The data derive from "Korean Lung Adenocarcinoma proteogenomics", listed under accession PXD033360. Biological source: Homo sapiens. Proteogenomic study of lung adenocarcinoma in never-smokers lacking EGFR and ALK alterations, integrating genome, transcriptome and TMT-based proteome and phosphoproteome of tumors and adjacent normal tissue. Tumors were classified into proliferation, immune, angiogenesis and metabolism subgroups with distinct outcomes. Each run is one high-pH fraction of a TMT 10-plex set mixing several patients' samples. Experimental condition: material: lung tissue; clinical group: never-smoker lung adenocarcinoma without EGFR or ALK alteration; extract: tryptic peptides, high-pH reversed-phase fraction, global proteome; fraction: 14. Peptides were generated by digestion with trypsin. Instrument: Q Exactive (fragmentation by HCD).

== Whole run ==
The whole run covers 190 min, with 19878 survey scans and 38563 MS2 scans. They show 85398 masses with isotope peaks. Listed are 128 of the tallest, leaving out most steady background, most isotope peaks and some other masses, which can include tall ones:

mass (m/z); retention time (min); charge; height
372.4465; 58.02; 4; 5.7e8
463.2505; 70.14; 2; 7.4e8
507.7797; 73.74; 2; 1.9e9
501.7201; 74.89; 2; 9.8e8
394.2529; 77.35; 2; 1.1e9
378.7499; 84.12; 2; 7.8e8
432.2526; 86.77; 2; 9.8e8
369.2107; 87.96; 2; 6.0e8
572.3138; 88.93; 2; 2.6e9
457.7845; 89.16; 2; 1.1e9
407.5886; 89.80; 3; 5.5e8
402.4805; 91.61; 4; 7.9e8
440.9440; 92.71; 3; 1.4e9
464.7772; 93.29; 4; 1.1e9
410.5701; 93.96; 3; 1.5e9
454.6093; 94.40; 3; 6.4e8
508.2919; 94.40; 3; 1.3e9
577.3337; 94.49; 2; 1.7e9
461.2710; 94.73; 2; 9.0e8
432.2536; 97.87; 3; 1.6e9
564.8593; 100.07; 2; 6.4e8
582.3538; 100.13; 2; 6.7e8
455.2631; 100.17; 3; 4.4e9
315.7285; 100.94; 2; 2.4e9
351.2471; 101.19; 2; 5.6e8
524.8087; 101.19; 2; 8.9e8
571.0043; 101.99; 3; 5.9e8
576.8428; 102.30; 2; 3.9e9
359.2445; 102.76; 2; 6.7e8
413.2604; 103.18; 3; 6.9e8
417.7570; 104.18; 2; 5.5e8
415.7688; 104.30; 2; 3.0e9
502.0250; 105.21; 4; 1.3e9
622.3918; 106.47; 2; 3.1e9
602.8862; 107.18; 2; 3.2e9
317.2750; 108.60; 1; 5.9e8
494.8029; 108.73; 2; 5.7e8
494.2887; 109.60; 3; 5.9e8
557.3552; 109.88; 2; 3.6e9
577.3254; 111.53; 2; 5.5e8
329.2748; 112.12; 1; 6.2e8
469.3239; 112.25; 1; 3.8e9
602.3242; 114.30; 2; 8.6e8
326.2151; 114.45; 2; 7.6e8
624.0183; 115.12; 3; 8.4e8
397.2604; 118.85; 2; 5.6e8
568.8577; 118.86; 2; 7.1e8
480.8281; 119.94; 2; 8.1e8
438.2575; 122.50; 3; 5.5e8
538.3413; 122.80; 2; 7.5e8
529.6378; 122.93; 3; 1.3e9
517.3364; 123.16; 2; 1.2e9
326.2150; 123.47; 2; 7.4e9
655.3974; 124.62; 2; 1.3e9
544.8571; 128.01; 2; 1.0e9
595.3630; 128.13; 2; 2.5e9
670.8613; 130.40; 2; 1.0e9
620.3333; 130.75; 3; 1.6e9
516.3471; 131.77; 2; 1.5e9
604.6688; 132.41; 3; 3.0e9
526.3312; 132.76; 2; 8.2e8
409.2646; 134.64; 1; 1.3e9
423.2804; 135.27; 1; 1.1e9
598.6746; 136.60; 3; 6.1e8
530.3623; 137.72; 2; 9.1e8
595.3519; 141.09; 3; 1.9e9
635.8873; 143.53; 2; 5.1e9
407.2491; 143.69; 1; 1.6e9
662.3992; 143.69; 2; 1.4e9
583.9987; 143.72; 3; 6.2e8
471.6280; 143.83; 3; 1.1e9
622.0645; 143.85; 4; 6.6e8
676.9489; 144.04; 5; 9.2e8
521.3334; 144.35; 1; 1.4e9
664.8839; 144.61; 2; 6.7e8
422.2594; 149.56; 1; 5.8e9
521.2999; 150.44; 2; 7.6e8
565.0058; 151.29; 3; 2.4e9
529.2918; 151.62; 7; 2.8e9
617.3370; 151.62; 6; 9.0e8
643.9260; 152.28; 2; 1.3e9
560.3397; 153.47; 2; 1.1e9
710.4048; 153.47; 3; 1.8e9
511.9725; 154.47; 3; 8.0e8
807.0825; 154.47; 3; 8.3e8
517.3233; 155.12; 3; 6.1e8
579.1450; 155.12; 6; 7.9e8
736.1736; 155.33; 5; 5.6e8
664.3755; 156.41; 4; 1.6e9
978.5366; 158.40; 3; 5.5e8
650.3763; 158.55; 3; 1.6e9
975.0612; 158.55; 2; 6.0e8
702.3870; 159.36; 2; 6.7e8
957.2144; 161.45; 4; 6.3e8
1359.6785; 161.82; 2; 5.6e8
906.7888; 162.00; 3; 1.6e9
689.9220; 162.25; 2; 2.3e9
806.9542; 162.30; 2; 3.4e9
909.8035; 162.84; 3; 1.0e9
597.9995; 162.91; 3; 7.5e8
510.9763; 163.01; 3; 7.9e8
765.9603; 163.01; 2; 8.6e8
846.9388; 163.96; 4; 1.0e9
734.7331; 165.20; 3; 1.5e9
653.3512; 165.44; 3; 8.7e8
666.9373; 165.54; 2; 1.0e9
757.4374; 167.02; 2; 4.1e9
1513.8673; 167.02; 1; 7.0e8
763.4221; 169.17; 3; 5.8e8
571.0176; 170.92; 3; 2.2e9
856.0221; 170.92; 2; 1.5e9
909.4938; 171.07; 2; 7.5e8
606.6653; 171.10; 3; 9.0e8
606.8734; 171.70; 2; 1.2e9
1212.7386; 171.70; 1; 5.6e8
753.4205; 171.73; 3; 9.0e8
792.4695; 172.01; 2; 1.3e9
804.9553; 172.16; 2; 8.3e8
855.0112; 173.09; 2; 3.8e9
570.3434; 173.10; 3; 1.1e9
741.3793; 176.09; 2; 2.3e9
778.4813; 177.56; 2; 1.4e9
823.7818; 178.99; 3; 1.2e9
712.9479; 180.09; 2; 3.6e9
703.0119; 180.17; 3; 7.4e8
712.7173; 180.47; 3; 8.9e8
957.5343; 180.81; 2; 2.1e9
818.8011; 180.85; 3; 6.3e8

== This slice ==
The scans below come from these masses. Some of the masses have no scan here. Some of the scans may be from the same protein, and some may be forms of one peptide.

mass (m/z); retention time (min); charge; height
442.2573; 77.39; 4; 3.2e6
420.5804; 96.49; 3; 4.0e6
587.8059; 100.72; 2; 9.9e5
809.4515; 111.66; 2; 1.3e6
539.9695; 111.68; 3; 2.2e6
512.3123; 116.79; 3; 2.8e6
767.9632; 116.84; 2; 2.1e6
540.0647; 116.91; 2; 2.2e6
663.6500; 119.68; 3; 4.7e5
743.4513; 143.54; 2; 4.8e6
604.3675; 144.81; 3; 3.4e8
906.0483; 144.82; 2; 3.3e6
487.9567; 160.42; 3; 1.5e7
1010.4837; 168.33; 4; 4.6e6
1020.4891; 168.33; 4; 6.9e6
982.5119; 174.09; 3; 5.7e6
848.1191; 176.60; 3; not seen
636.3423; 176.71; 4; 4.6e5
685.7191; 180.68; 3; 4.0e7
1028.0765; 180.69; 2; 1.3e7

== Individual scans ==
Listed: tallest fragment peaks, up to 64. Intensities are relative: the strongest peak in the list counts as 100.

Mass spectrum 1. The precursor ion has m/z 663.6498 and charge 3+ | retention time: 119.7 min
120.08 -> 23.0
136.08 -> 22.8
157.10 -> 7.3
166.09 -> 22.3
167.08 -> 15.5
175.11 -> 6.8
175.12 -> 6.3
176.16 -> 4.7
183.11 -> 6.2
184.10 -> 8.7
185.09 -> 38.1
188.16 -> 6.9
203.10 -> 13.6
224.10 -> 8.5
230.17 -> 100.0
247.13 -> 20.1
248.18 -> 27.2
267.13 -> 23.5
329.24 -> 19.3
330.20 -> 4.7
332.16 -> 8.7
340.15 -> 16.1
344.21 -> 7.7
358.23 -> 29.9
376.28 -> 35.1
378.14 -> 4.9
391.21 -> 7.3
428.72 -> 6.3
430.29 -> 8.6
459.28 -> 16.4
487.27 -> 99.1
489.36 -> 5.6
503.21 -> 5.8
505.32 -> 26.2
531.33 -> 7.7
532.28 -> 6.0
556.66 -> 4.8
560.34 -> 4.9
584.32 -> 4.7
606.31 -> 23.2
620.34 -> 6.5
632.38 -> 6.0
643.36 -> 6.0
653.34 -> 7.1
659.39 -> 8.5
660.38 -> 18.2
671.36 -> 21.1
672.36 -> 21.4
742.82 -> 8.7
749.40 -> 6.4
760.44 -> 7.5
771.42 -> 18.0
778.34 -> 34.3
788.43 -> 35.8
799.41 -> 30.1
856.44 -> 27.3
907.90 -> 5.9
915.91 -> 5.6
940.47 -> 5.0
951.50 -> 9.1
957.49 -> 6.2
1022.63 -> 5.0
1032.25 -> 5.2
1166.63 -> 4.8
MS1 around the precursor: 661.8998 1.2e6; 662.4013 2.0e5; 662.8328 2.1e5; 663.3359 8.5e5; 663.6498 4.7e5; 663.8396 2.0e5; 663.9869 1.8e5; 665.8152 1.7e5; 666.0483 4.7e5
Matched peaks: 376.28: y1, 505.32: y2, 620.34: y3, 606.31: y7²⁺, 344.21: b1, 532.28: b3, 778.34: b5, 742.82: b10²⁺, 120.08: immonium F, 230.17: tag ion
Putative peptide: [TMT6plex]-NMGMDFC[Carbamidomethyl]RQDEK[TMT6plex], probability 99%
Source protein: Procollagen-lysine,2-oxoglutarate 5-dioxygenase 2 (PLOD2, O00469)

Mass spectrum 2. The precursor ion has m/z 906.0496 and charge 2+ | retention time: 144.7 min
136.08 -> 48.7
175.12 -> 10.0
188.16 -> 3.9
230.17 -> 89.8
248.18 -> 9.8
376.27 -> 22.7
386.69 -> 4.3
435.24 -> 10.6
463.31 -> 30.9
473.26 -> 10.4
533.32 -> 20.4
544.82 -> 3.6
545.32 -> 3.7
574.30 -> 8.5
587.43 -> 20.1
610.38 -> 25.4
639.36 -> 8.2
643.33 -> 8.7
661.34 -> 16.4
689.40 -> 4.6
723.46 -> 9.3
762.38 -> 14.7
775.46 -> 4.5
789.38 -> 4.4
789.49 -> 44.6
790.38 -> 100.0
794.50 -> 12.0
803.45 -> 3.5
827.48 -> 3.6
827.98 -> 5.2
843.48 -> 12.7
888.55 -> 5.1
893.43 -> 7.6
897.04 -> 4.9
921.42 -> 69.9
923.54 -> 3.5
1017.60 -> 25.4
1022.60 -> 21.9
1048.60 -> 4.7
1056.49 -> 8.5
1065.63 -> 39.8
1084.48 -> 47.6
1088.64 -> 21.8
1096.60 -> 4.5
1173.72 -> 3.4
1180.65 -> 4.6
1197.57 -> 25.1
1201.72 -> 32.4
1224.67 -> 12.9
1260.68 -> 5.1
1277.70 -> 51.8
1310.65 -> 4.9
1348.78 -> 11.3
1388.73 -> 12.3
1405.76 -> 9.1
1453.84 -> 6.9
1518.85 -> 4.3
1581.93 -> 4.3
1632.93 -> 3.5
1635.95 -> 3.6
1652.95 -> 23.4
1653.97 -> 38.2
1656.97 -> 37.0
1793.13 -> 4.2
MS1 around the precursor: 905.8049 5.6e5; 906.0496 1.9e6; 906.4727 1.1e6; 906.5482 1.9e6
Matched peaks: 376.27: y1, 463.31: y2, 610.38: y3, 723.46: y4, 794.50: y5, 923.54: y6, 1022.60: y7, 1224.67: y9, 587.43: b1, 789.49: b3, 888.55: b4, 1017.60: b5, 1088.64: b6, 544.82: b6²⁺, 1201.72: b7, 1348.78: b8, 1173.72: a7, 897.04: p-H2O²⁺, 230.17: tag ion, 545.32: b6²⁺+i
Putative peptide: [TMT6plex]-K[TMT6plex]SDVEAIFSK[TMT6plex], probability 99%
Source protein: Heterogeneous nuclear ribonucleoproteins C1/C2 (HNRNPC, P07910) (or a close relative)
Probable second peptide in the scan: [TMT6plex]-GGETSEMYLIQPDSSVK[TMT6plex]PYR, charge 3, m/z 905.81; its peaks: 175.12: y1, 435.24: y3, 473.26: b3, 574.30: b4, 661.34: b5, 790.38: b6, 921.42: b7, 1065.63: y7, 1084.48: b8, 1180.65: y8, 1197.57: b9, 1277.70: y9, 1310.65: b10, 1405.76: y10, 1518.85: y11

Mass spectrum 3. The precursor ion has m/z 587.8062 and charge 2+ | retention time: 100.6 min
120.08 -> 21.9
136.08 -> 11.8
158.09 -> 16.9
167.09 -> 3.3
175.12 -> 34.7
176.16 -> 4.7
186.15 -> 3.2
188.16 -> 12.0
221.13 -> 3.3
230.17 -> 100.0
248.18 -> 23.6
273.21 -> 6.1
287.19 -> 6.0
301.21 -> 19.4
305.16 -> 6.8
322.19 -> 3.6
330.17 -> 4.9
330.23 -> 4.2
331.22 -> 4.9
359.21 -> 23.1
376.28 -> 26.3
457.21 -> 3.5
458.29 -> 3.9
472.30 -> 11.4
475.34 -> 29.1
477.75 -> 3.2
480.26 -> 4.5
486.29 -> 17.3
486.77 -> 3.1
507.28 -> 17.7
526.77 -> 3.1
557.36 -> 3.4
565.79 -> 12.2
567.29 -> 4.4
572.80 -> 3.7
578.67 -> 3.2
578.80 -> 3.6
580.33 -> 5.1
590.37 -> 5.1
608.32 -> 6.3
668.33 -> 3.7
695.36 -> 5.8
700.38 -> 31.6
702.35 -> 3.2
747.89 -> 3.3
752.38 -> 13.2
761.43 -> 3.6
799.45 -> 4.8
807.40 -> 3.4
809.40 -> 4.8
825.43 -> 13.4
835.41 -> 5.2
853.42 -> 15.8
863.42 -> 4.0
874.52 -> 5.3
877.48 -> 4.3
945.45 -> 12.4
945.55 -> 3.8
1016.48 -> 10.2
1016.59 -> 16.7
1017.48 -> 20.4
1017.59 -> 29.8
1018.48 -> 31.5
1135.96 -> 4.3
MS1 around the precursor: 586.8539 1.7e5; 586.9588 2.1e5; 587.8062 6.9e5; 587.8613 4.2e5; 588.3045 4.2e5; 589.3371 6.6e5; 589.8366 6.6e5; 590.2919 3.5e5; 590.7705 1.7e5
Matched peaks: 175.12: y1, 322.19: y2, 480.26: y4, 567.29: y5, 668.33: y6, 287.19: b1, 507.28: b3, 608.32: b4, 695.36: b5, 752.38: b6, 853.42: b7, 158.09: y1-NH3, 305.16: y2-NH3, 835.41: b7-H2O, 580.33: a4, 825.43: a7, 578.80: p-H2O²⁺, 120.08: immonium F, 136.08: immonium Y, 230.17: tag ion
Putative peptide: [TMT6plex]-GGYTSGTFR, probability 99%
Source protein: DNA replication licensing factor MCM3 (MCM3, P25205)

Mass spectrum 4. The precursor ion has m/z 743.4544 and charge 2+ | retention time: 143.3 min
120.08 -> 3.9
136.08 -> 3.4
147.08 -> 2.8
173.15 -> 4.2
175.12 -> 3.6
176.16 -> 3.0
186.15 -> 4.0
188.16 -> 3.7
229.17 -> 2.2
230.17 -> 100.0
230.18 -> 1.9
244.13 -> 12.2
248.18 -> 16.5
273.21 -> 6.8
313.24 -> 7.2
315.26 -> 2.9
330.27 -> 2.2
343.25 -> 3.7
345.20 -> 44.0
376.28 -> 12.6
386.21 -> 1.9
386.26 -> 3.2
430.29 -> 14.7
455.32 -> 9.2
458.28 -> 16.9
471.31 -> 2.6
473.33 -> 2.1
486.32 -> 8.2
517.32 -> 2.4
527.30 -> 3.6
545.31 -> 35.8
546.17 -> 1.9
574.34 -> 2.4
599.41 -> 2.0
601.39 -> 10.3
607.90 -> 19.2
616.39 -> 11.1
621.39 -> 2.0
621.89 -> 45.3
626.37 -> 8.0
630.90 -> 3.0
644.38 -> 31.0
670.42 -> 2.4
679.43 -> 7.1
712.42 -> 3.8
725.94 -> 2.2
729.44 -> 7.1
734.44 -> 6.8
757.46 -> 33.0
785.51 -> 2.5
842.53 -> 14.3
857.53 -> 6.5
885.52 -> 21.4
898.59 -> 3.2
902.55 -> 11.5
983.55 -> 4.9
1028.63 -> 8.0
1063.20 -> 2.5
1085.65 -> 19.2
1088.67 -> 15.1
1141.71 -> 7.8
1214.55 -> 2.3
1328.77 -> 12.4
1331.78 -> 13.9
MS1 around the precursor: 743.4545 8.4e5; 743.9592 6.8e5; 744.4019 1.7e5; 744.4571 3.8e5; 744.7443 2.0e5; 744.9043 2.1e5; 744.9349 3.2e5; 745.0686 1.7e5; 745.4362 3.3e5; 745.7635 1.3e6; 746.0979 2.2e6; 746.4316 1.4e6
Matched peaks: 147.08: y1, 244.13: y2, 601.39: y3, 729.44: y4, 842.53: y5, 1028.63: y7, 1141.71: y8, 345.20: b1, 458.28: b2, 545.31: b3, 644.38: b4, 757.46: b5, 885.52: b6, 621.89: b7²⁺, 670.42: b8²⁺, 712.42: y4-NH3, 527.30: b3-H2O, 626.37: b4-H2O, 430.29: a2, 517.32: a3, 616.39: a4, 857.53: a6, 734.44: p-H2O²⁺, 455.32: K[TMT6plex]P internal, 486.32: QK[TMT6plex] internal, 230.17: tag ion
Putative peptide: [TMT6plex]-DLSVLQK[TMT6plex]PQ, probability 99%
Source protein: Olfactomedin-4 (OLFM4, Q6UX06)

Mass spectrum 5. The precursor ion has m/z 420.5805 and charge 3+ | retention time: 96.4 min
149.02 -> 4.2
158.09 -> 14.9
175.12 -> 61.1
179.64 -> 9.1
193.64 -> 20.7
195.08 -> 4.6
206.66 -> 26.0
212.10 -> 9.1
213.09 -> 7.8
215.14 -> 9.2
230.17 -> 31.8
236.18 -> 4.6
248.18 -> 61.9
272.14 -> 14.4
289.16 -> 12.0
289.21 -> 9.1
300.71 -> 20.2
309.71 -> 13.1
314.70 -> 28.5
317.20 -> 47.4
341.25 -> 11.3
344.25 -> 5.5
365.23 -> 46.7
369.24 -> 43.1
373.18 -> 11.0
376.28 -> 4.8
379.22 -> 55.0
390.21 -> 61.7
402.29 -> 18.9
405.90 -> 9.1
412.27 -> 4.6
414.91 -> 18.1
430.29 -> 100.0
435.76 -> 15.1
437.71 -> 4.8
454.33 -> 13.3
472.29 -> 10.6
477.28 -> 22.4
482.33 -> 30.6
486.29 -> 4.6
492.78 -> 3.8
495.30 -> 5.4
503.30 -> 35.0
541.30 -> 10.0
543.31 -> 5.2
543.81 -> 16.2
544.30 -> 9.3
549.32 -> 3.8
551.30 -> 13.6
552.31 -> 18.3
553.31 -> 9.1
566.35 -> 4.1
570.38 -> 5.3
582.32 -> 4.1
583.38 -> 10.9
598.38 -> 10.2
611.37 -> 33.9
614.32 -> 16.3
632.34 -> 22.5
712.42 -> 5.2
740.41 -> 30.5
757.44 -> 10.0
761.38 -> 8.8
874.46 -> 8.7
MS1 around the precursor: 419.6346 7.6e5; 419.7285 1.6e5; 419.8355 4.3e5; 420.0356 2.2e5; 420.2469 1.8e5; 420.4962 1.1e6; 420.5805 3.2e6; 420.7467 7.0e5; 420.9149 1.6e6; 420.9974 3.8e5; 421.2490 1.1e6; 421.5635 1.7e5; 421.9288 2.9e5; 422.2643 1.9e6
Matched peaks: 175.12: y1, 289.16: y2, 390.21: y3, 503.30: y4, 632.34: y5, 761.38: y6, 874.46: y7, 193.64: b1²⁺, 314.70: b3²⁺, 757.44: b4, 379.22: b4²⁺, 435.76: b5²⁺, 486.29: b6²⁺, 543.31: b7²⁺, 158.09: y1-NH3, 272.14: y2-NH3, 373.18: y3-NH3, 614.32: y5-H2O, 482.33: b2-NH3, 611.37: b3-NH3, 740.41: b4-NH3, 477.28: b6-H2O²⁺, 414.91: p-NH3³⁺, 215.14: LT internal, 230.17: tag ion
Putative peptide: [TMT6plex]-RLEELTNR, probability 99%
Source protein: Coiled-coil domain-containing protein 6 (CCDC6, Q16204)

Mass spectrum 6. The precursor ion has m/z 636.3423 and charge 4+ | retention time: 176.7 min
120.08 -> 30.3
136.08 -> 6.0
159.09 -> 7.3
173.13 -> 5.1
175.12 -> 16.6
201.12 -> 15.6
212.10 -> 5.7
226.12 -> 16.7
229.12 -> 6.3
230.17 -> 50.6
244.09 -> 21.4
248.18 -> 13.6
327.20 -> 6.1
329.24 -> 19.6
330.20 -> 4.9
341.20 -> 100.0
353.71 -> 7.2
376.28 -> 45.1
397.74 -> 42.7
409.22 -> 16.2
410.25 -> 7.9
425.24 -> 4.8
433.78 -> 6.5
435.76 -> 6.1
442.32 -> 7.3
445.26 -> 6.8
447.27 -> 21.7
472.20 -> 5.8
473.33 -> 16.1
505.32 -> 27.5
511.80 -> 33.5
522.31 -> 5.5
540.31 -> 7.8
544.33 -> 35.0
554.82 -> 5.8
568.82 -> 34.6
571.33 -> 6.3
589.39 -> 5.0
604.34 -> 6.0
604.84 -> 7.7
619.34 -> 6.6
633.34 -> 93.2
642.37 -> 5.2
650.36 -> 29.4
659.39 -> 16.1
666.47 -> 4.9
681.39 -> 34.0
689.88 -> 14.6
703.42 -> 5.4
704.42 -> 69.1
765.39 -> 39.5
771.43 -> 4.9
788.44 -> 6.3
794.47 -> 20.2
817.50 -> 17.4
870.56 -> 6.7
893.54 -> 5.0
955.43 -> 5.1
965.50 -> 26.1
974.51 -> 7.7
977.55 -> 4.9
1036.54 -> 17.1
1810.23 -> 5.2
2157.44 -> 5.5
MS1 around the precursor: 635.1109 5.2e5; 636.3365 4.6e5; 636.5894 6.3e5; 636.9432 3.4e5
Matched peaks: 175.12: y1, 409.22: y3, 522.31: y4, 650.36: y5, 765.39: y6, 965.50: y8, 1036.54: y9, 445.26: b2, 544.33: b3, 681.39: b4, 341.20: b4²⁺, 794.47: b5, 397.74: b5²⁺, 893.54: b6, 447.27: b6²⁺, 511.80: b7²⁺, 568.82: b8²⁺, 633.34: b9²⁺, 689.88: b10²⁺, 173.13: SI-CO internal, 201.12: SI internal, 229.12: VE internal, 244.09: EN internal, 472.20: VENE internal, 120.08: immonium F, 230.17: tag ion
Putative peptide: [TMT6plex]-QSVHIVENEIQASIDQIFSR, probability 99%
Source protein: Golgi SNAP receptor complex member 2 (GOSR2, O14653)

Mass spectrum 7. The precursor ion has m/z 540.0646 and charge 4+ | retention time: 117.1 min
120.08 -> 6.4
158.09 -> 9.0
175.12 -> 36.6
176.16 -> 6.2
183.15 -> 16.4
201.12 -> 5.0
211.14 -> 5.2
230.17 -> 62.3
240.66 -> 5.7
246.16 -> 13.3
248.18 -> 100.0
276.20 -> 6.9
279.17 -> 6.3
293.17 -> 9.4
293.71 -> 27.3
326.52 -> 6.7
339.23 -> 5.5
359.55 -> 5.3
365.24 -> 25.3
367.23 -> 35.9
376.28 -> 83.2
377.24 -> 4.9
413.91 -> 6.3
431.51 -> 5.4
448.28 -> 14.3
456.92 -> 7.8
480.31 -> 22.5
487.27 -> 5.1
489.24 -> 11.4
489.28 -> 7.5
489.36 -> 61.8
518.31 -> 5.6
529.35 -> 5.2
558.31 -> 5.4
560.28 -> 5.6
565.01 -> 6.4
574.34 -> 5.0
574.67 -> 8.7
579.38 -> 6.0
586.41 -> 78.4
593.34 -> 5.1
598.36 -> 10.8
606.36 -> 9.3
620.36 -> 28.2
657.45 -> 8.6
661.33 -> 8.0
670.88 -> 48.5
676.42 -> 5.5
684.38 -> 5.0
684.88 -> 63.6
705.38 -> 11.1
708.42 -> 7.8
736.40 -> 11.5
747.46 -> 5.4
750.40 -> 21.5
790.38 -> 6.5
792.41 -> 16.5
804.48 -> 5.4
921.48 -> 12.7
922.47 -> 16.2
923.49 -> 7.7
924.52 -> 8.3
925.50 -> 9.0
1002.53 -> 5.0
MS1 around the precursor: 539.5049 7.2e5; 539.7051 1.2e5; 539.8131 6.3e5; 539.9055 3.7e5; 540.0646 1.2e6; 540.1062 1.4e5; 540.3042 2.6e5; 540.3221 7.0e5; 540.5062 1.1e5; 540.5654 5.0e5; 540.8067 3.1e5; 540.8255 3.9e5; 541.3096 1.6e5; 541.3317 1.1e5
Matched peaks: none
Putative peptide: none found

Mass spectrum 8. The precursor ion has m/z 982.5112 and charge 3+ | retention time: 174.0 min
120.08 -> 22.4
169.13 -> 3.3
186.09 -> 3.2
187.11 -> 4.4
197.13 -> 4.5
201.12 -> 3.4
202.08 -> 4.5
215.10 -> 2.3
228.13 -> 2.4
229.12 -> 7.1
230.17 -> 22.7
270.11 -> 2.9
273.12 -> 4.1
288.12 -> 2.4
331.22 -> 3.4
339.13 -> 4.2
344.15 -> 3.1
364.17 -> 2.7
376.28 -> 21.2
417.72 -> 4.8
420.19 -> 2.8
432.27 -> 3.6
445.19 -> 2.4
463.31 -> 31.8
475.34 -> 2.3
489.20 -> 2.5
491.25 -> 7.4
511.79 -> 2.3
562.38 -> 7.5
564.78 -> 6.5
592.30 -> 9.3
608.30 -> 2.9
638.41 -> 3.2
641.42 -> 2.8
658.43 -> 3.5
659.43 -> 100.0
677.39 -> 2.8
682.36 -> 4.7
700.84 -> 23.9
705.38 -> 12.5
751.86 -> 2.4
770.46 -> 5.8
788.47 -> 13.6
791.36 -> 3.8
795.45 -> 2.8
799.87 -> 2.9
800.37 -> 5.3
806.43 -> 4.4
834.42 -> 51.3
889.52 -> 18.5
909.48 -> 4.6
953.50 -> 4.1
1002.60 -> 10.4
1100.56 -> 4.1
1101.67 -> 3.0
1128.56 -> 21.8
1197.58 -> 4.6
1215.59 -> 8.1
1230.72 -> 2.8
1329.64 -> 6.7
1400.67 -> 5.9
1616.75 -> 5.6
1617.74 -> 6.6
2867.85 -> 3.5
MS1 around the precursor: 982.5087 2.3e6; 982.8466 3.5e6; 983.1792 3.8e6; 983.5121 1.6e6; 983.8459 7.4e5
Matched peaks: 376.28: y1, 463.31: y2, 562.38: y3, 659.43: y4, 788.47: y5, 889.52: y6, 1002.60: y7, 1101.67: y8, 1230.72: y9, 909.48: y15²⁺, 331.22: b1, 432.27: b2, 592.30: b3, 705.38: b4, 834.42: b5, 1128.56: b7, 1215.59: b8, 1329.64: b9, 1400.67: b10, 1616.75: b12, 641.42: y4-H2O, 770.46: y5-H2O, 1197.58: b8-H2O, 677.39: a4, 806.43: a5, 1100.56: a7, 169.13: PV-CO internal, 186.09: NA internal, 187.11: VS internal, 197.13: PV internal, 201.12: VE-CO internal, 202.08: SN internal, 215.10: DV internal, 229.12: VE internal, 270.11: ATD-H2O internal, 273.12: SNA internal, 288.12: ATD internal, 344.15: DVE internal, 420.19: FSNA internal, 445.19: TDVE internal, 120.08: immonium F, 230.17: tag ion, 1617.74: b12+i
Putative peptide: [TMT6plex]-TTC[Carbamidomethyl]LEFFSNATDVEVLTEPVSK[TMT6plex], probability 99%
Source protein: Thymidine kinase 2, mitochondrial (TK2, O00142)

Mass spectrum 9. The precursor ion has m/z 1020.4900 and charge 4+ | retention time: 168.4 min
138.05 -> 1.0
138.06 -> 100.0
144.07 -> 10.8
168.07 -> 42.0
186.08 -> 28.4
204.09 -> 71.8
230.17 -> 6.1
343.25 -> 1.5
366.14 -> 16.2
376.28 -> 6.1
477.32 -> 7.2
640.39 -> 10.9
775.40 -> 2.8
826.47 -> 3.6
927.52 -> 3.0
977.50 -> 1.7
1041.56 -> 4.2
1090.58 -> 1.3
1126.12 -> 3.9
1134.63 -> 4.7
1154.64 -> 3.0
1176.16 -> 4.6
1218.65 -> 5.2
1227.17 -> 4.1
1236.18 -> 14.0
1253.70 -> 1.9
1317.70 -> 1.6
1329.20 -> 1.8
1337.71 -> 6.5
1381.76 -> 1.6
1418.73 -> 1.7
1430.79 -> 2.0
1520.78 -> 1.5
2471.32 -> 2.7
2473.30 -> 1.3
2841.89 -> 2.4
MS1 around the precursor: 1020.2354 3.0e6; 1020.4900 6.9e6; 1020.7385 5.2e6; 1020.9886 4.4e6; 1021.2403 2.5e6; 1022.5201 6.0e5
Matched peaks: 376.28: y1, 477.32: y2, 640.39: y3, 826.47: y4, 927.52: y5, 1041.56: y6, 1154.64: y7, 1253.70: y8, 1381.76: y9, 343.25: b1, 138.06: ox HexNAc fragment, 144.07: ox HexNAc fragment, 168.07: ox HexNAc-2H2O, 186.08: ox HexNAc-H2O, 204.09: ox HexNAc, 366.14: ox HexHexNAc, 1134.63: Y0²⁺, 1236.18: Y1²⁺, 1337.71: Y2²⁺, 1418.73: Y3²⁺, 230.17: tag ion
Putative peptide: [TMT6plex]-LNDTTLQVLNTWYTK[TMT6plex] with an N-glycan of about 1810 Da, composition not settled, taking the precursor as the M+1 isotope peak, probability 90%
Source protein: Olfactomedin-4 (OLFM4, Q6UX06)

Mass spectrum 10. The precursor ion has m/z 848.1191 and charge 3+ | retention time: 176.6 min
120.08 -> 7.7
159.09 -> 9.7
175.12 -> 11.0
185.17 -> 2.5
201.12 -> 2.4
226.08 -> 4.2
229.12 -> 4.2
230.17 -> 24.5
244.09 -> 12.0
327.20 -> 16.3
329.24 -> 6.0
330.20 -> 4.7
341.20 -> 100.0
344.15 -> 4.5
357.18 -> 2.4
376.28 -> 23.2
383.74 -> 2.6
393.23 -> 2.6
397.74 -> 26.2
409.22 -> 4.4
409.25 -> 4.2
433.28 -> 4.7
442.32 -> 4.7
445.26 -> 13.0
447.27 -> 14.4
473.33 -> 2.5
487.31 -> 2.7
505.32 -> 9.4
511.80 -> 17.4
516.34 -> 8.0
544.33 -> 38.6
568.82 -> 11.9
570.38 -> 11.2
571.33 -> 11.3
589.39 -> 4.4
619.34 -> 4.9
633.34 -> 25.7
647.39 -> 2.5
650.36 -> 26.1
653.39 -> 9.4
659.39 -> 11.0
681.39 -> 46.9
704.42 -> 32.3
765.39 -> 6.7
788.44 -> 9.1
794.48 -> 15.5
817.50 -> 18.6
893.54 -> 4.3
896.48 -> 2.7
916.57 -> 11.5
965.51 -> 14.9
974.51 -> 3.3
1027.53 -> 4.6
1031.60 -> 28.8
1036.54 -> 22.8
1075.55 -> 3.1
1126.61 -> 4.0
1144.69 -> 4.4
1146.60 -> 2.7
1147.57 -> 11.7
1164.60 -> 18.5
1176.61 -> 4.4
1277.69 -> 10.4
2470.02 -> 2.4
The same neutral mass as scan 6, at another charge and at about the same time. Recurring here: that scan's b8²⁺, b9²⁺, y1, y3, y5, y6, y8 and y9.
Matched peaks: 175.12: y1, 409.22: y3, 650.36: y5, 765.39: y6, 965.51: y8, 1036.54: y9, 1164.60: y10, 1277.69: y11, 445.26: b2, 544.33: b3, 681.39: b4, 341.20: b4²⁺, 794.48: b5, 397.74: b5²⁺, 893.54: b6, 447.27: b6²⁺, 511.80: b7²⁺, 568.82: b8²⁺, 633.34: b9²⁺, 1146.60: y10-H2O, 1147.57: y10-NH3, 516.34: a3, 653.39: a4, 201.12: SI internal, 226.08: EN-H2O internal, 229.12: VE internal, 244.09: EN internal, 357.18: NEI internal, 120.08: immonium F, 230.17: tag ion
Putative peptide: [TMT6plex]-QSVHIVENEIQASIDQIFSR, probability 98%
Source protein: Golgi SNAP receptor complex member 2 (GOSR2, O14653)

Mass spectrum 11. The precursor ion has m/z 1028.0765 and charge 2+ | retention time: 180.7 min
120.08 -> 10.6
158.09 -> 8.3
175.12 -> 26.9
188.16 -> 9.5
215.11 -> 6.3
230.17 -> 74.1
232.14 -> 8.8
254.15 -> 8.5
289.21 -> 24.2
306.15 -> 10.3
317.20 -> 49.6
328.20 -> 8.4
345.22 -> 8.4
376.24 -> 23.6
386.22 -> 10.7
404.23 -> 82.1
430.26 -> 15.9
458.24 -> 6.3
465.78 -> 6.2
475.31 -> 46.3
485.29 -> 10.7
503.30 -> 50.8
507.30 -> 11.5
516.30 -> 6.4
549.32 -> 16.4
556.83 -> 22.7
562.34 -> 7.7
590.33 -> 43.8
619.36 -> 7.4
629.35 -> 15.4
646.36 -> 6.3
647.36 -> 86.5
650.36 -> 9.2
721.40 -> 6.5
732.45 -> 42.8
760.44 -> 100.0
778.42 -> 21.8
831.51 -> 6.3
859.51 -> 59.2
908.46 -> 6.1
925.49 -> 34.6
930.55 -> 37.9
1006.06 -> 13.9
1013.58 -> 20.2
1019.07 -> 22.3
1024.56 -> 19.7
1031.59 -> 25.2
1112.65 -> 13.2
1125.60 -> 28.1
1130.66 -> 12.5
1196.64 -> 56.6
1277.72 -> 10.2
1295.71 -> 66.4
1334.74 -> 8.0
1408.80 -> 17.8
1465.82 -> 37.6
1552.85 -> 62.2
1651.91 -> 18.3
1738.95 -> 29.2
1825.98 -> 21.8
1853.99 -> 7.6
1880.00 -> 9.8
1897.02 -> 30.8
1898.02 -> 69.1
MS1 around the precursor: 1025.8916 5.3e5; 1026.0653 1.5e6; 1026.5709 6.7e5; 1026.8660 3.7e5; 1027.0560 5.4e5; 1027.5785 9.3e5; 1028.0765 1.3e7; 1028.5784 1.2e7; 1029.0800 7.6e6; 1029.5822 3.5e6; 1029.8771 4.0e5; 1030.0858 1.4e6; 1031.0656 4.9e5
Matched peaks: 175.12: y1, 232.14: y2, 345.22: y3, 549.32: y5, 650.36: y6, 721.40: y7, 778.42: y8, 925.49: y9, 1024.56: y10, 1125.60: y11, 1196.64: y12, 1295.71: y13, 1408.80: y14, 1465.82: y15, 1552.85: y16, 1651.91: y17, 1738.95: y18, 317.20: b1, 404.23: b2, 503.30: b3, 590.33: b4, 647.36: b5, 760.44: b6, 859.51: b7, 930.55: b8, 1031.59: b9, 1130.66: b10, 1277.72: b11, 1334.74: b12, 158.09: y1-NH3, 215.11: y2-NH3, 328.20: y3-NH3, 908.46: y9-NH3, 386.22: b2-H2O, 485.29: b3-H2O, 629.35: b5-H2O, 1013.58: b9-H2O, 1112.65: b10-H2O, 289.21: a1, 376.24: a2, 475.31: a3, 562.34: a4, 619.36: a5, 732.45: a6, 831.51: a7, 1019.07: p-H2O²⁺, 306.15: TGF internal, 120.08: immonium F, 230.17: tag ion
Putative peptide: [TMT6plex]-SSVSGIVATVFGATGFLGR, probability 99%
Source protein: NADH dehydrogenase [ubiquinone] 1 alpha subcomplex subunit 9, mitochondrial (NDUFA9, Q16795)

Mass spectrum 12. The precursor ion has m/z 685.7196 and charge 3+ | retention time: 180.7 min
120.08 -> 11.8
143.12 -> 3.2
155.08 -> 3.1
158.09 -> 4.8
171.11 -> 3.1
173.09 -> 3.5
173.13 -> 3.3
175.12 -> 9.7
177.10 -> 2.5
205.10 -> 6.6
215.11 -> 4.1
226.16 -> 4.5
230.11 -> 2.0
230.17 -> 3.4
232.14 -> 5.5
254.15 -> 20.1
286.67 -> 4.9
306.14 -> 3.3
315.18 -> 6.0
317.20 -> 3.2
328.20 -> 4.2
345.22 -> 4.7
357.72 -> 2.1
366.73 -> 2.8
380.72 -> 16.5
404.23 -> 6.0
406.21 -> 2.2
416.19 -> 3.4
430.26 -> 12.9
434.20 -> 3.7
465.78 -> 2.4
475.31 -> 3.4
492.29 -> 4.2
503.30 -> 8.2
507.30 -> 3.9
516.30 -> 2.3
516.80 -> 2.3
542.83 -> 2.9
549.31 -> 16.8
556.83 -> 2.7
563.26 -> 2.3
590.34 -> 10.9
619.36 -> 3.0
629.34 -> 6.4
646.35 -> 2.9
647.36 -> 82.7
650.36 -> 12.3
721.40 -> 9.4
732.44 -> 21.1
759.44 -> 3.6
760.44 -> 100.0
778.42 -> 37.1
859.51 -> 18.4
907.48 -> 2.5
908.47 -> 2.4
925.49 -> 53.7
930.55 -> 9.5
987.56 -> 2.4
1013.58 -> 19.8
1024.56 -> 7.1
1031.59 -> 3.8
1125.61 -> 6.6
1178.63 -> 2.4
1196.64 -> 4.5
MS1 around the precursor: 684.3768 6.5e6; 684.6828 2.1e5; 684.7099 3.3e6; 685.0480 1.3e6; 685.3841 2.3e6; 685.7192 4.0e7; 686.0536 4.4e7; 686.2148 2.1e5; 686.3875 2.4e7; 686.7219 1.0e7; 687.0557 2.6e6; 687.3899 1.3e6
Same neutral mass as scan 11, at another charge and at about the same time. Shared peaks include that scan's y5, y6, y7, y8, y9, y10, y11 and y12.
Matched peaks: 175.12: y1, 232.14: y2, 345.22: y3, 492.29: y4, 549.31: y5, 650.36: y6, 721.40: y7, 778.42: y8, 925.49: y9, 1024.56: y10, 1125.61: y11, 1196.64: y12, 317.20: b1, 404.23: b2, 503.30: b3, 590.34: b4, 647.36: b5, 760.44: b6, 859.51: b7, 930.55: b8, 1031.59: b9, 158.09: y1-NH3, 215.11: y2-NH3, 328.20: y3-NH3, 907.48: y9-H2O, 908.47: y9-NH3, 1178.63: y12-H2O, 629.34: b5-H2O, 1013.58: b9-H2O, 475.31: a3, 619.36: a5, 732.44: a6, 143.12: GI-CO internal, 155.08: AT-H2O internal, 171.11: GI internal, 173.09: AT internal, 177.10: FG-CO internal, 205.10: FG internal, 230.11: GAT internal, 306.14: TGF internal, 120.08: immonium F, 230.17: tag ion
Putative peptide: [TMT6plex]-SSVSGIVATVFGATGFLGR, probability 99%
Source protein: NADH dehydrogenase [ubiquinone] 1 alpha subcomplex subunit 9, mitochondrial (NDUFA9, Q16795)

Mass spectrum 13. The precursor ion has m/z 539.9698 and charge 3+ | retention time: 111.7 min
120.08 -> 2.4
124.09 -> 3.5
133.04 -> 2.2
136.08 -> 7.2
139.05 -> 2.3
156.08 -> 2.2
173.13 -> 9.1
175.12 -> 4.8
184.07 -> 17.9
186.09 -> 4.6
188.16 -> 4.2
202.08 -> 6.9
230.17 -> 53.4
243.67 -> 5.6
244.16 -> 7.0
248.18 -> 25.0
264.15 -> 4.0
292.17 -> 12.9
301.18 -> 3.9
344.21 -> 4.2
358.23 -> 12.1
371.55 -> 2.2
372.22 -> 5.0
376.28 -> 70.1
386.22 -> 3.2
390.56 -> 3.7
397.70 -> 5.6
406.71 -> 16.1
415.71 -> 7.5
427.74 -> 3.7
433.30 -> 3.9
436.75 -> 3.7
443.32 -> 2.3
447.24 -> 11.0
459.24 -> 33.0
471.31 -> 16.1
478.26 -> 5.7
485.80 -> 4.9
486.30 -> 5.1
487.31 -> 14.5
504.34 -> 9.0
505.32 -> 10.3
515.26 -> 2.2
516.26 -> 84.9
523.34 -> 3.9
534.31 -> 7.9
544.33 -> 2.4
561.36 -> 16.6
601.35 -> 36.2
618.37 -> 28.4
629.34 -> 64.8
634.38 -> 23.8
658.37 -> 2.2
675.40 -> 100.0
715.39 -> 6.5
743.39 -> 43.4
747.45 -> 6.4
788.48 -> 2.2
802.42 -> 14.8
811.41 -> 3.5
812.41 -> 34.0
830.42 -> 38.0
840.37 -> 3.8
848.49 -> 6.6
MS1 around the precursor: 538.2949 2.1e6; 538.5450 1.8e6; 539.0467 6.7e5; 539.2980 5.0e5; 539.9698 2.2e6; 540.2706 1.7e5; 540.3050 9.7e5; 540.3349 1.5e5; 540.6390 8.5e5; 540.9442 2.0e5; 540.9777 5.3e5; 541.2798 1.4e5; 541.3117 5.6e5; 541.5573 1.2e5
Matched peaks: 376.28: y1, 504.34: y2, 561.36: y3, 618.37: y4, 675.40: y5, 788.48: y6, 344.21: b2, 459.24: b3, 516.26: b4, 629.34: b5, 743.39: b6, 830.42: b7, 487.31: y2-NH3, 244.16: y2-NH3²⁺, 544.33: y3-NH3, 601.35: y4-NH3, 301.18: y4-NH3²⁺, 658.37: y5-NH3, 812.41: b7-H2O, 715.39: a6, 802.42: a7, 184.07: NS-H2O internal, 186.09: GQ internal, 202.08: NS internal, 230.17: tag ion
Putative peptide: [TMT6plex]-GGDGINSIGGGQK[TMT6plex], probability 99%
Source protein: Procollagen-lysine,2-oxoglutarate 5-dioxygenase 2 (PLOD2, O00469)

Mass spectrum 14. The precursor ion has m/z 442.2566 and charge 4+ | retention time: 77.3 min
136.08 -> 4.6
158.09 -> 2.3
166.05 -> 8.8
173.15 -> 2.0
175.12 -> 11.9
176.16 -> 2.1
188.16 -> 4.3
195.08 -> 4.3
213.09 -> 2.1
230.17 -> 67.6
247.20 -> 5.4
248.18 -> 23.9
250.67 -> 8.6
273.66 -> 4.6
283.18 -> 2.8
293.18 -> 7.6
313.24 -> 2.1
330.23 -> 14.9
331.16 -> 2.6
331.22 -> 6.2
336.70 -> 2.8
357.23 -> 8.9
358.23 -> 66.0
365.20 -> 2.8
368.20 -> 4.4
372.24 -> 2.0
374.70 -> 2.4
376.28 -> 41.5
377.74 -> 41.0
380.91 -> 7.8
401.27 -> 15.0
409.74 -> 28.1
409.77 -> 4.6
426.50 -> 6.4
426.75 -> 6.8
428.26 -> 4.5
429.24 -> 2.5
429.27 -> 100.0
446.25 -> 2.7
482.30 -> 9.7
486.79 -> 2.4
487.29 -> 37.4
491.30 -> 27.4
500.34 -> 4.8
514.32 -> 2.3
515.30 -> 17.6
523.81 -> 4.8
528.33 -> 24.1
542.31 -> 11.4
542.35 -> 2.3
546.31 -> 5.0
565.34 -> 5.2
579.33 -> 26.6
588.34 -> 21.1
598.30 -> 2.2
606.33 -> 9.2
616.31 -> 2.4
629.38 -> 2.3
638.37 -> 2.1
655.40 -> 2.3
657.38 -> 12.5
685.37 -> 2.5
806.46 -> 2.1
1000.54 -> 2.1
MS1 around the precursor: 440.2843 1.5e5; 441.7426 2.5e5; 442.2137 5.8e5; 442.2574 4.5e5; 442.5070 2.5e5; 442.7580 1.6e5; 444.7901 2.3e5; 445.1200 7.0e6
Matched peaks: 376.28: y1, 491.30: y2, 358.23: b1, 429.27: b2, 528.33: b3, 657.38: b4, 330.23: a1, 401.27: a2, 500.34: a3, 629.38: a4, 230.17: tag ion
Putative peptide: [TMT6plex]-QAVEM[Oxidation]K[TMT6plex]NDK[TMT6plex], probability 99%
Source protein: Heterogeneous nuclear ribonucleoproteins C1/C2 (HNRNPC, P07910)

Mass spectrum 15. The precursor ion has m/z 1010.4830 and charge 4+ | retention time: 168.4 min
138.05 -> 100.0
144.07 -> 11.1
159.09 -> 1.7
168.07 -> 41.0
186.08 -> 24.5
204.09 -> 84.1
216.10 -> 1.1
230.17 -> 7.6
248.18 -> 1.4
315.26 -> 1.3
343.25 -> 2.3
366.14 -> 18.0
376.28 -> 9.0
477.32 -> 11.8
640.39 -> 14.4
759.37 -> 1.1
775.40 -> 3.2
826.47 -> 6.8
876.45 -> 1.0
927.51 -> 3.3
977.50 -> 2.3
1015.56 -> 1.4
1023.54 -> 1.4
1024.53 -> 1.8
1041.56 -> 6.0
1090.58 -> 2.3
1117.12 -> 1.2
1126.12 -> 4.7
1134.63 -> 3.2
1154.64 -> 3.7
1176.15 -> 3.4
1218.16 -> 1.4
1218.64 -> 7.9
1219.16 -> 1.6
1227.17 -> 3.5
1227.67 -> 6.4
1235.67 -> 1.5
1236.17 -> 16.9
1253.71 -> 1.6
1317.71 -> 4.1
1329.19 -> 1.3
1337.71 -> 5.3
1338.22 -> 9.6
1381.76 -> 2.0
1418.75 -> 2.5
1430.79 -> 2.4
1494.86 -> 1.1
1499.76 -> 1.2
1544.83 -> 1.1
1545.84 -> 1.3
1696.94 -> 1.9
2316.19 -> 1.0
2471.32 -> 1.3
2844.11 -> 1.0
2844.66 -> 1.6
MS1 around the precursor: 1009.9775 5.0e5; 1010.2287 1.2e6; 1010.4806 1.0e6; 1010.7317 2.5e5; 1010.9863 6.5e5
Matched peaks: 376.28: y1, 477.32: y2, 640.39: y3, 826.47: y4, 927.51: y5, 1041.56: y6, 1154.64: y7, 1253.71: y8, 1381.76: y9, 1494.86: y10, 1696.94: y12, 343.25: b1, 1015.56: b7, 1023.54: y6-H2O, 1024.53: y6-NH3, 315.26: a1, 138.05: ox HexNAc fragment, 144.07: ox HexNAc fragment, 168.07: ox HexNAc-2H2O, 186.08: ox HexNAc-H2O, 204.09: ox HexNAc, 366.14: ox HexHexNAc, 1134.63: Y0²⁺, 1236.17: Y1²⁺, 1337.71: Y2²⁺, 1418.75: Y3²⁺, 1499.76: Y4²⁺, 216.10: NT internal, 159.09: immonium W, 230.17: tag ion, 1338.22: Y2²⁺+i
Putative peptide: [TMT6plex]-LNDTTLQVLNTWYTK[TMT6plex], glycosylated (about 1769 Da of glycan, composition uncertain), taking the precursor as the M+2 isotope peak, probability 90%
Source protein: Olfactomedin-4 (OLFM4, Q6UX06)

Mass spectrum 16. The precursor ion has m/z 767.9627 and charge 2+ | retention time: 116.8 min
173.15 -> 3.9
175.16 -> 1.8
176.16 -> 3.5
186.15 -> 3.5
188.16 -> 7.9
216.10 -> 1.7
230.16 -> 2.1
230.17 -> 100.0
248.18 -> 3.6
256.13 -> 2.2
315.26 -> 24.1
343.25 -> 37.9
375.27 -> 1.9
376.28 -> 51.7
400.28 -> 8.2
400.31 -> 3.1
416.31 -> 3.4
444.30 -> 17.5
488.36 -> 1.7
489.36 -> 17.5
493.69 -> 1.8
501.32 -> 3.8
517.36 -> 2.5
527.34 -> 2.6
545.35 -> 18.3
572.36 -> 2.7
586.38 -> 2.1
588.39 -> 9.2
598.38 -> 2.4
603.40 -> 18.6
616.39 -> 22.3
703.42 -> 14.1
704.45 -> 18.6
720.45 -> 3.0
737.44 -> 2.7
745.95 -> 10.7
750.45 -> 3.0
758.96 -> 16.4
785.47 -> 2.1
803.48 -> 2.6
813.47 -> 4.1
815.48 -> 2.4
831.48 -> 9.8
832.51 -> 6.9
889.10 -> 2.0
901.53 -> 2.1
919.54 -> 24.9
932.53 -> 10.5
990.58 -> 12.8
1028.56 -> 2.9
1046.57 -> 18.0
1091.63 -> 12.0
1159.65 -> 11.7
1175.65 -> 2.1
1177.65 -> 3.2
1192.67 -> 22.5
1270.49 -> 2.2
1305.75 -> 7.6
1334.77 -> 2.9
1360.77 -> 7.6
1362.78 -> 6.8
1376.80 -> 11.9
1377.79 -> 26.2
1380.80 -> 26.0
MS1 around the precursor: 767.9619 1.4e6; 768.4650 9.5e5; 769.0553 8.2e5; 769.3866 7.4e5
Matched peaks: 376.28: y1, 489.36: y2, 603.40: y3, 704.45: y4, 832.51: y5, 919.54: y6, 990.58: y7, 1091.63: y8, 1192.67: y9, 343.25: b1, 444.30: b2, 545.35: b3, 616.39: b4, 703.42: b5, 831.48: b6, 932.53: b7, 1046.57: b8, 1159.65: b9, 586.38: y3-NH3, 815.48: y5-NH3, 901.53: y6-H2O, 1175.65: y9-NH3, 527.34: b3-H2O, 598.38: b4-H2O, 813.47: b6-H2O, 1028.56: b8-H2O, 315.26: a1, 416.31: a2, 517.36: a3, 588.39: a4, 803.48: a6, 758.96: p-H2O²⁺, 216.10: SQ internal, 230.17: tag ion
Putative peptide: [TMT6plex]-LTTASQTNIK[TMT6plex], probability 99%
Source protein: U3 small nucleolar RNA-associated protein NOL7 (NOL7, Q9UMY1)

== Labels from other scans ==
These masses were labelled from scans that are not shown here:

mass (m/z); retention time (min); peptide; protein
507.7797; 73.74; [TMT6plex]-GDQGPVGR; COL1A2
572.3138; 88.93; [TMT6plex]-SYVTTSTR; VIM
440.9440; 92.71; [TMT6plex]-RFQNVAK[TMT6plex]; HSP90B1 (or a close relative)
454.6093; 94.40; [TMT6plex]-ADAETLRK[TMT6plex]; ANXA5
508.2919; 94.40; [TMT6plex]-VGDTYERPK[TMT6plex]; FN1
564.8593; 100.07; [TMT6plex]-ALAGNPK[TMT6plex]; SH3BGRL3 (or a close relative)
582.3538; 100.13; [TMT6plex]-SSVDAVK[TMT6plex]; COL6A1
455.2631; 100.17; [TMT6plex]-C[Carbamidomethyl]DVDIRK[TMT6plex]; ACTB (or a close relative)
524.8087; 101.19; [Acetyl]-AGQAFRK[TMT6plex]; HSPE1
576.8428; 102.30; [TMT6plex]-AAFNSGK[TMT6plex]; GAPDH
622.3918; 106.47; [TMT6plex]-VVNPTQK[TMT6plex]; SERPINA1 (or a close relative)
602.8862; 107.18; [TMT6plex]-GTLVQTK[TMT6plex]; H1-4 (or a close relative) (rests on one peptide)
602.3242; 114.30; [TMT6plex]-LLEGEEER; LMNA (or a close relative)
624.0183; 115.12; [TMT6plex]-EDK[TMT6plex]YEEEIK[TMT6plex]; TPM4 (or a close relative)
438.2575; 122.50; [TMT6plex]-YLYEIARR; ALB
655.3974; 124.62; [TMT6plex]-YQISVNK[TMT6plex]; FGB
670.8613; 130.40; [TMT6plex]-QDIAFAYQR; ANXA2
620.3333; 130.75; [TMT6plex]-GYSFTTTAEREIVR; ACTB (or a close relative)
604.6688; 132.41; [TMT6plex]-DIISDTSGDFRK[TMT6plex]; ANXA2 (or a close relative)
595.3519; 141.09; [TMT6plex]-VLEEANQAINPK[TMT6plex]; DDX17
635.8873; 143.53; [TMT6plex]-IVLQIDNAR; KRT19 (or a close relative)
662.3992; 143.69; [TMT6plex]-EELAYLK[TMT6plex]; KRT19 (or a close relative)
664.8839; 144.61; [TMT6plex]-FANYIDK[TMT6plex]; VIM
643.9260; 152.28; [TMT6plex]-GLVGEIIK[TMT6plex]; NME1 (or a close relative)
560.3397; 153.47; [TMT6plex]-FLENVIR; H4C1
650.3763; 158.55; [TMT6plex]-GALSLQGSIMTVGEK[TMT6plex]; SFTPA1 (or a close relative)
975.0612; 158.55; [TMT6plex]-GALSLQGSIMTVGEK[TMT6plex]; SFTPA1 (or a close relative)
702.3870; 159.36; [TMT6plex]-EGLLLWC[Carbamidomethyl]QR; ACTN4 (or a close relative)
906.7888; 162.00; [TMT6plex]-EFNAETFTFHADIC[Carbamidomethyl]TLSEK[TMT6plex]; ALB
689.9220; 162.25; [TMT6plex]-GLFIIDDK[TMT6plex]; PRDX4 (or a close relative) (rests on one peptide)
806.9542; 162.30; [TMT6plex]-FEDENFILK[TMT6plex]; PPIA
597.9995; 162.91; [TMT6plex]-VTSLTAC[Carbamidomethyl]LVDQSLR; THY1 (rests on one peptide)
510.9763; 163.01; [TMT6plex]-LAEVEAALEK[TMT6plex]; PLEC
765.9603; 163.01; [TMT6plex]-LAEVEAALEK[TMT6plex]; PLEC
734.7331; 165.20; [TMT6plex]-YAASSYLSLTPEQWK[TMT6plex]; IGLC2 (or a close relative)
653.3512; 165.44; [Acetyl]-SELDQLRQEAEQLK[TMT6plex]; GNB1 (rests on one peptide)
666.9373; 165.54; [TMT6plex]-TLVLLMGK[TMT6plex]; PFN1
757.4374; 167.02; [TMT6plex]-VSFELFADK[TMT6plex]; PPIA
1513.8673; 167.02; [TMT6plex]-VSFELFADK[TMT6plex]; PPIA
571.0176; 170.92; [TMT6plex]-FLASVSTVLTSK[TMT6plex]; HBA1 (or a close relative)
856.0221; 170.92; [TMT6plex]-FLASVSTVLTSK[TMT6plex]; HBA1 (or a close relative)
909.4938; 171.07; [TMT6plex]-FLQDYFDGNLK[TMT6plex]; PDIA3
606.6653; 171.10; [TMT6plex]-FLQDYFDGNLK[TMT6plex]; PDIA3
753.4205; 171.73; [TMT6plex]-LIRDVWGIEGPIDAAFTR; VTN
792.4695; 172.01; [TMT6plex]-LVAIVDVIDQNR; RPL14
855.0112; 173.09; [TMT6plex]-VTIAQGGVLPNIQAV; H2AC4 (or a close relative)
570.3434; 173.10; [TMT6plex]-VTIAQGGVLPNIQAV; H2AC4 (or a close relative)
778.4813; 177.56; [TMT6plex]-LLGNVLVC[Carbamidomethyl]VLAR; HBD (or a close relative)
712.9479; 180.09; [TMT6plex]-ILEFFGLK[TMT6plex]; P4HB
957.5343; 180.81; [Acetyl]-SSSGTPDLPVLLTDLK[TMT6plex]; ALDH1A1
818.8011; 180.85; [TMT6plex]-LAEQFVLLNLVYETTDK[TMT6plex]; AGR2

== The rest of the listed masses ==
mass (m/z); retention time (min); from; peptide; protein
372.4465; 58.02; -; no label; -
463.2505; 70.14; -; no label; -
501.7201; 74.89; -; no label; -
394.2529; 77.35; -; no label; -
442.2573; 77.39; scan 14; [TMT6plex]-QAVEM[Oxidation]K[TMT6plex]NDK[TMT6plex]; HNRNPC
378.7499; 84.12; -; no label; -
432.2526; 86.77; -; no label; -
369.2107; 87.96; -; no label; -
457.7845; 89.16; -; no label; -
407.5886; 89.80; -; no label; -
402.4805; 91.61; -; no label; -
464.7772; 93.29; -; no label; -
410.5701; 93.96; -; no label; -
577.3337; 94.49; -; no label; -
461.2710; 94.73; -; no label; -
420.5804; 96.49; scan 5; [TMT6plex]-RLEELTNR; CCDC6
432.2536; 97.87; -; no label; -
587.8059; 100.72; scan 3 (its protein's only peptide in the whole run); [TMT6plex]-GGYTSGTFR; MCM3 (rests on one peptide)
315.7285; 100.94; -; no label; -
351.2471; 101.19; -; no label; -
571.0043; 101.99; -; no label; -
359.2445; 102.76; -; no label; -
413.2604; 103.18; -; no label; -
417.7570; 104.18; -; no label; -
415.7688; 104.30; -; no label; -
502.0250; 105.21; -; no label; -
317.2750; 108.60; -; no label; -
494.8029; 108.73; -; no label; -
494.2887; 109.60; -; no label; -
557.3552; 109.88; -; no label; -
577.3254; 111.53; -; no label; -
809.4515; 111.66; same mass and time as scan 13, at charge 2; [TMT6plex]-GGDGINSIGGGQK[TMT6plex]; PLOD2
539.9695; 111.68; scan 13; [TMT6plex]-GGDGINSIGGGQK[TMT6plex]; PLOD2
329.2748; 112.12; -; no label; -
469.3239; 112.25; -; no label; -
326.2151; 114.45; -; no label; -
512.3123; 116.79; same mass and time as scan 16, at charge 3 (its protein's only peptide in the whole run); [TMT6plex]-LTTASQTNIK[TMT6plex]; NOL7 (rests on one peptide)
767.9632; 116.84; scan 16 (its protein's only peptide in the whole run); [TMT6plex]-LTTASQTNIK[TMT6plex]; NOL7 (rests on one peptide)
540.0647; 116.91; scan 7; no label; -
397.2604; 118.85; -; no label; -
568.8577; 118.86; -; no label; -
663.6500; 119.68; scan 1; [TMT6plex]-NMGMDFC[Carbamidomethyl]RQDEK[TMT6plex]; PLOD2
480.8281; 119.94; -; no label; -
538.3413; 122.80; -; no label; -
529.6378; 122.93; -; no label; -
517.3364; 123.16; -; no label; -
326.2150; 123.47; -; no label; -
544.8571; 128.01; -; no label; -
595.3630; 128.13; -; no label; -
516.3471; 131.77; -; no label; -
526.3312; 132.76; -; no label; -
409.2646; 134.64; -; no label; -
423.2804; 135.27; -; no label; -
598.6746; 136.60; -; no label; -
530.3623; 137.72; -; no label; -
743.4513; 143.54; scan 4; [TMT6plex]-DLSVLQK[TMT6plex]PQ; OLFM4
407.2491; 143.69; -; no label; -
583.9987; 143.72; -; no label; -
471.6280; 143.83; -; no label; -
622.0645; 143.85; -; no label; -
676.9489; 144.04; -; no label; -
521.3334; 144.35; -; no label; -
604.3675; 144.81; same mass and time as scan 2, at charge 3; [TMT6plex]-K[TMT6plex]SDVEAIFSK[TMT6plex]; HNRNPC (or a close relative)
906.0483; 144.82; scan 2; [TMT6plex]-K[TMT6plex]SDVEAIFSK[TMT6plex]; HNRNPC (or a close relative)
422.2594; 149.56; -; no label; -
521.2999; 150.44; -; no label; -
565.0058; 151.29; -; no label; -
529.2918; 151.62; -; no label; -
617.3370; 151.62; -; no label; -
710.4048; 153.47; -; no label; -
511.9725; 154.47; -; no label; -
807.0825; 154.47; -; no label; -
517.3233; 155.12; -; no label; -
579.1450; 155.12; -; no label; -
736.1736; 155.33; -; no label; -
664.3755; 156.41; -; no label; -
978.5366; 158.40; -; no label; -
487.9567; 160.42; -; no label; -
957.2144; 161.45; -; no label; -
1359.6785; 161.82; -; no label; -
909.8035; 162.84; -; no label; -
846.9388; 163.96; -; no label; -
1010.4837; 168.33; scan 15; [TMT6plex]-LNDTTLQVLNTWYTK[TMT6plex] plus an N-glycan near 1769 Da; its composition is open, taking the precursor as the M+2 isotope peak; OLFM4
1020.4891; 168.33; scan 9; [TMT6plex]-LNDTTLQVLNTWYTK[TMT6plex] carrying about 1810 Da of N-glycan of unsettled composition, taking the precursor as the M+1 isotope peak; OLFM4
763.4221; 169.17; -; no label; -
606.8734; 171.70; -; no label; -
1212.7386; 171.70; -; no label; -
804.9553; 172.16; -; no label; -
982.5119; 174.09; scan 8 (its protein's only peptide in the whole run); [TMT6plex]-TTC[Carbamidomethyl]LEFFSNATDVEVLTEPVSK[TMT6plex]; TK2 (rests on one peptide)
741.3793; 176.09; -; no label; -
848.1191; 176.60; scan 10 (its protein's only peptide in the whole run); [TMT6plex]-QSVHIVENEIQASIDQIFSR; GOSR2 (rests on one peptide)
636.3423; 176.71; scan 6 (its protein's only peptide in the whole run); [TMT6plex]-QSVHIVENEIQASIDQIFSR; GOSR2 (rests on one peptide)
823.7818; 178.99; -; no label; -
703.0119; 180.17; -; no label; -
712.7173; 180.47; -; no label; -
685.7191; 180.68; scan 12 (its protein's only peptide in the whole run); [TMT6plex]-SSVSGIVATVFGATGFLGR; NDUFA9 (rests on one peptide)
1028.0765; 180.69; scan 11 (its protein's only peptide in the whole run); [TMT6plex]-SSVSGIVATVFGATGFLGR; NDUFA9 (rests on one peptide)

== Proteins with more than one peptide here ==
- Scans 1 and 13: 2 peptides of Procollagen-lysine,2-oxoglutarate 5-dioxygenase 2 (PLOD2, O00469). These scans cover residues 77-89 and 373-384 of its 737 residues.
- Scans 2 and 14: 2 peptides of Heterogeneous nuclear ribonucleoproteins C1/C2 (HNRNPC, P07910). These scans cover residues 30-39 and 224-232 of its 306 residues. 1 of the peptides could also come from a close relative.
- Scans 4, 9 and 15: 2 peptides of Olfactomedin-4 (OLFM4, Q6UX06). These scans cover residues 410-424 and 502-510 of its 510 residues.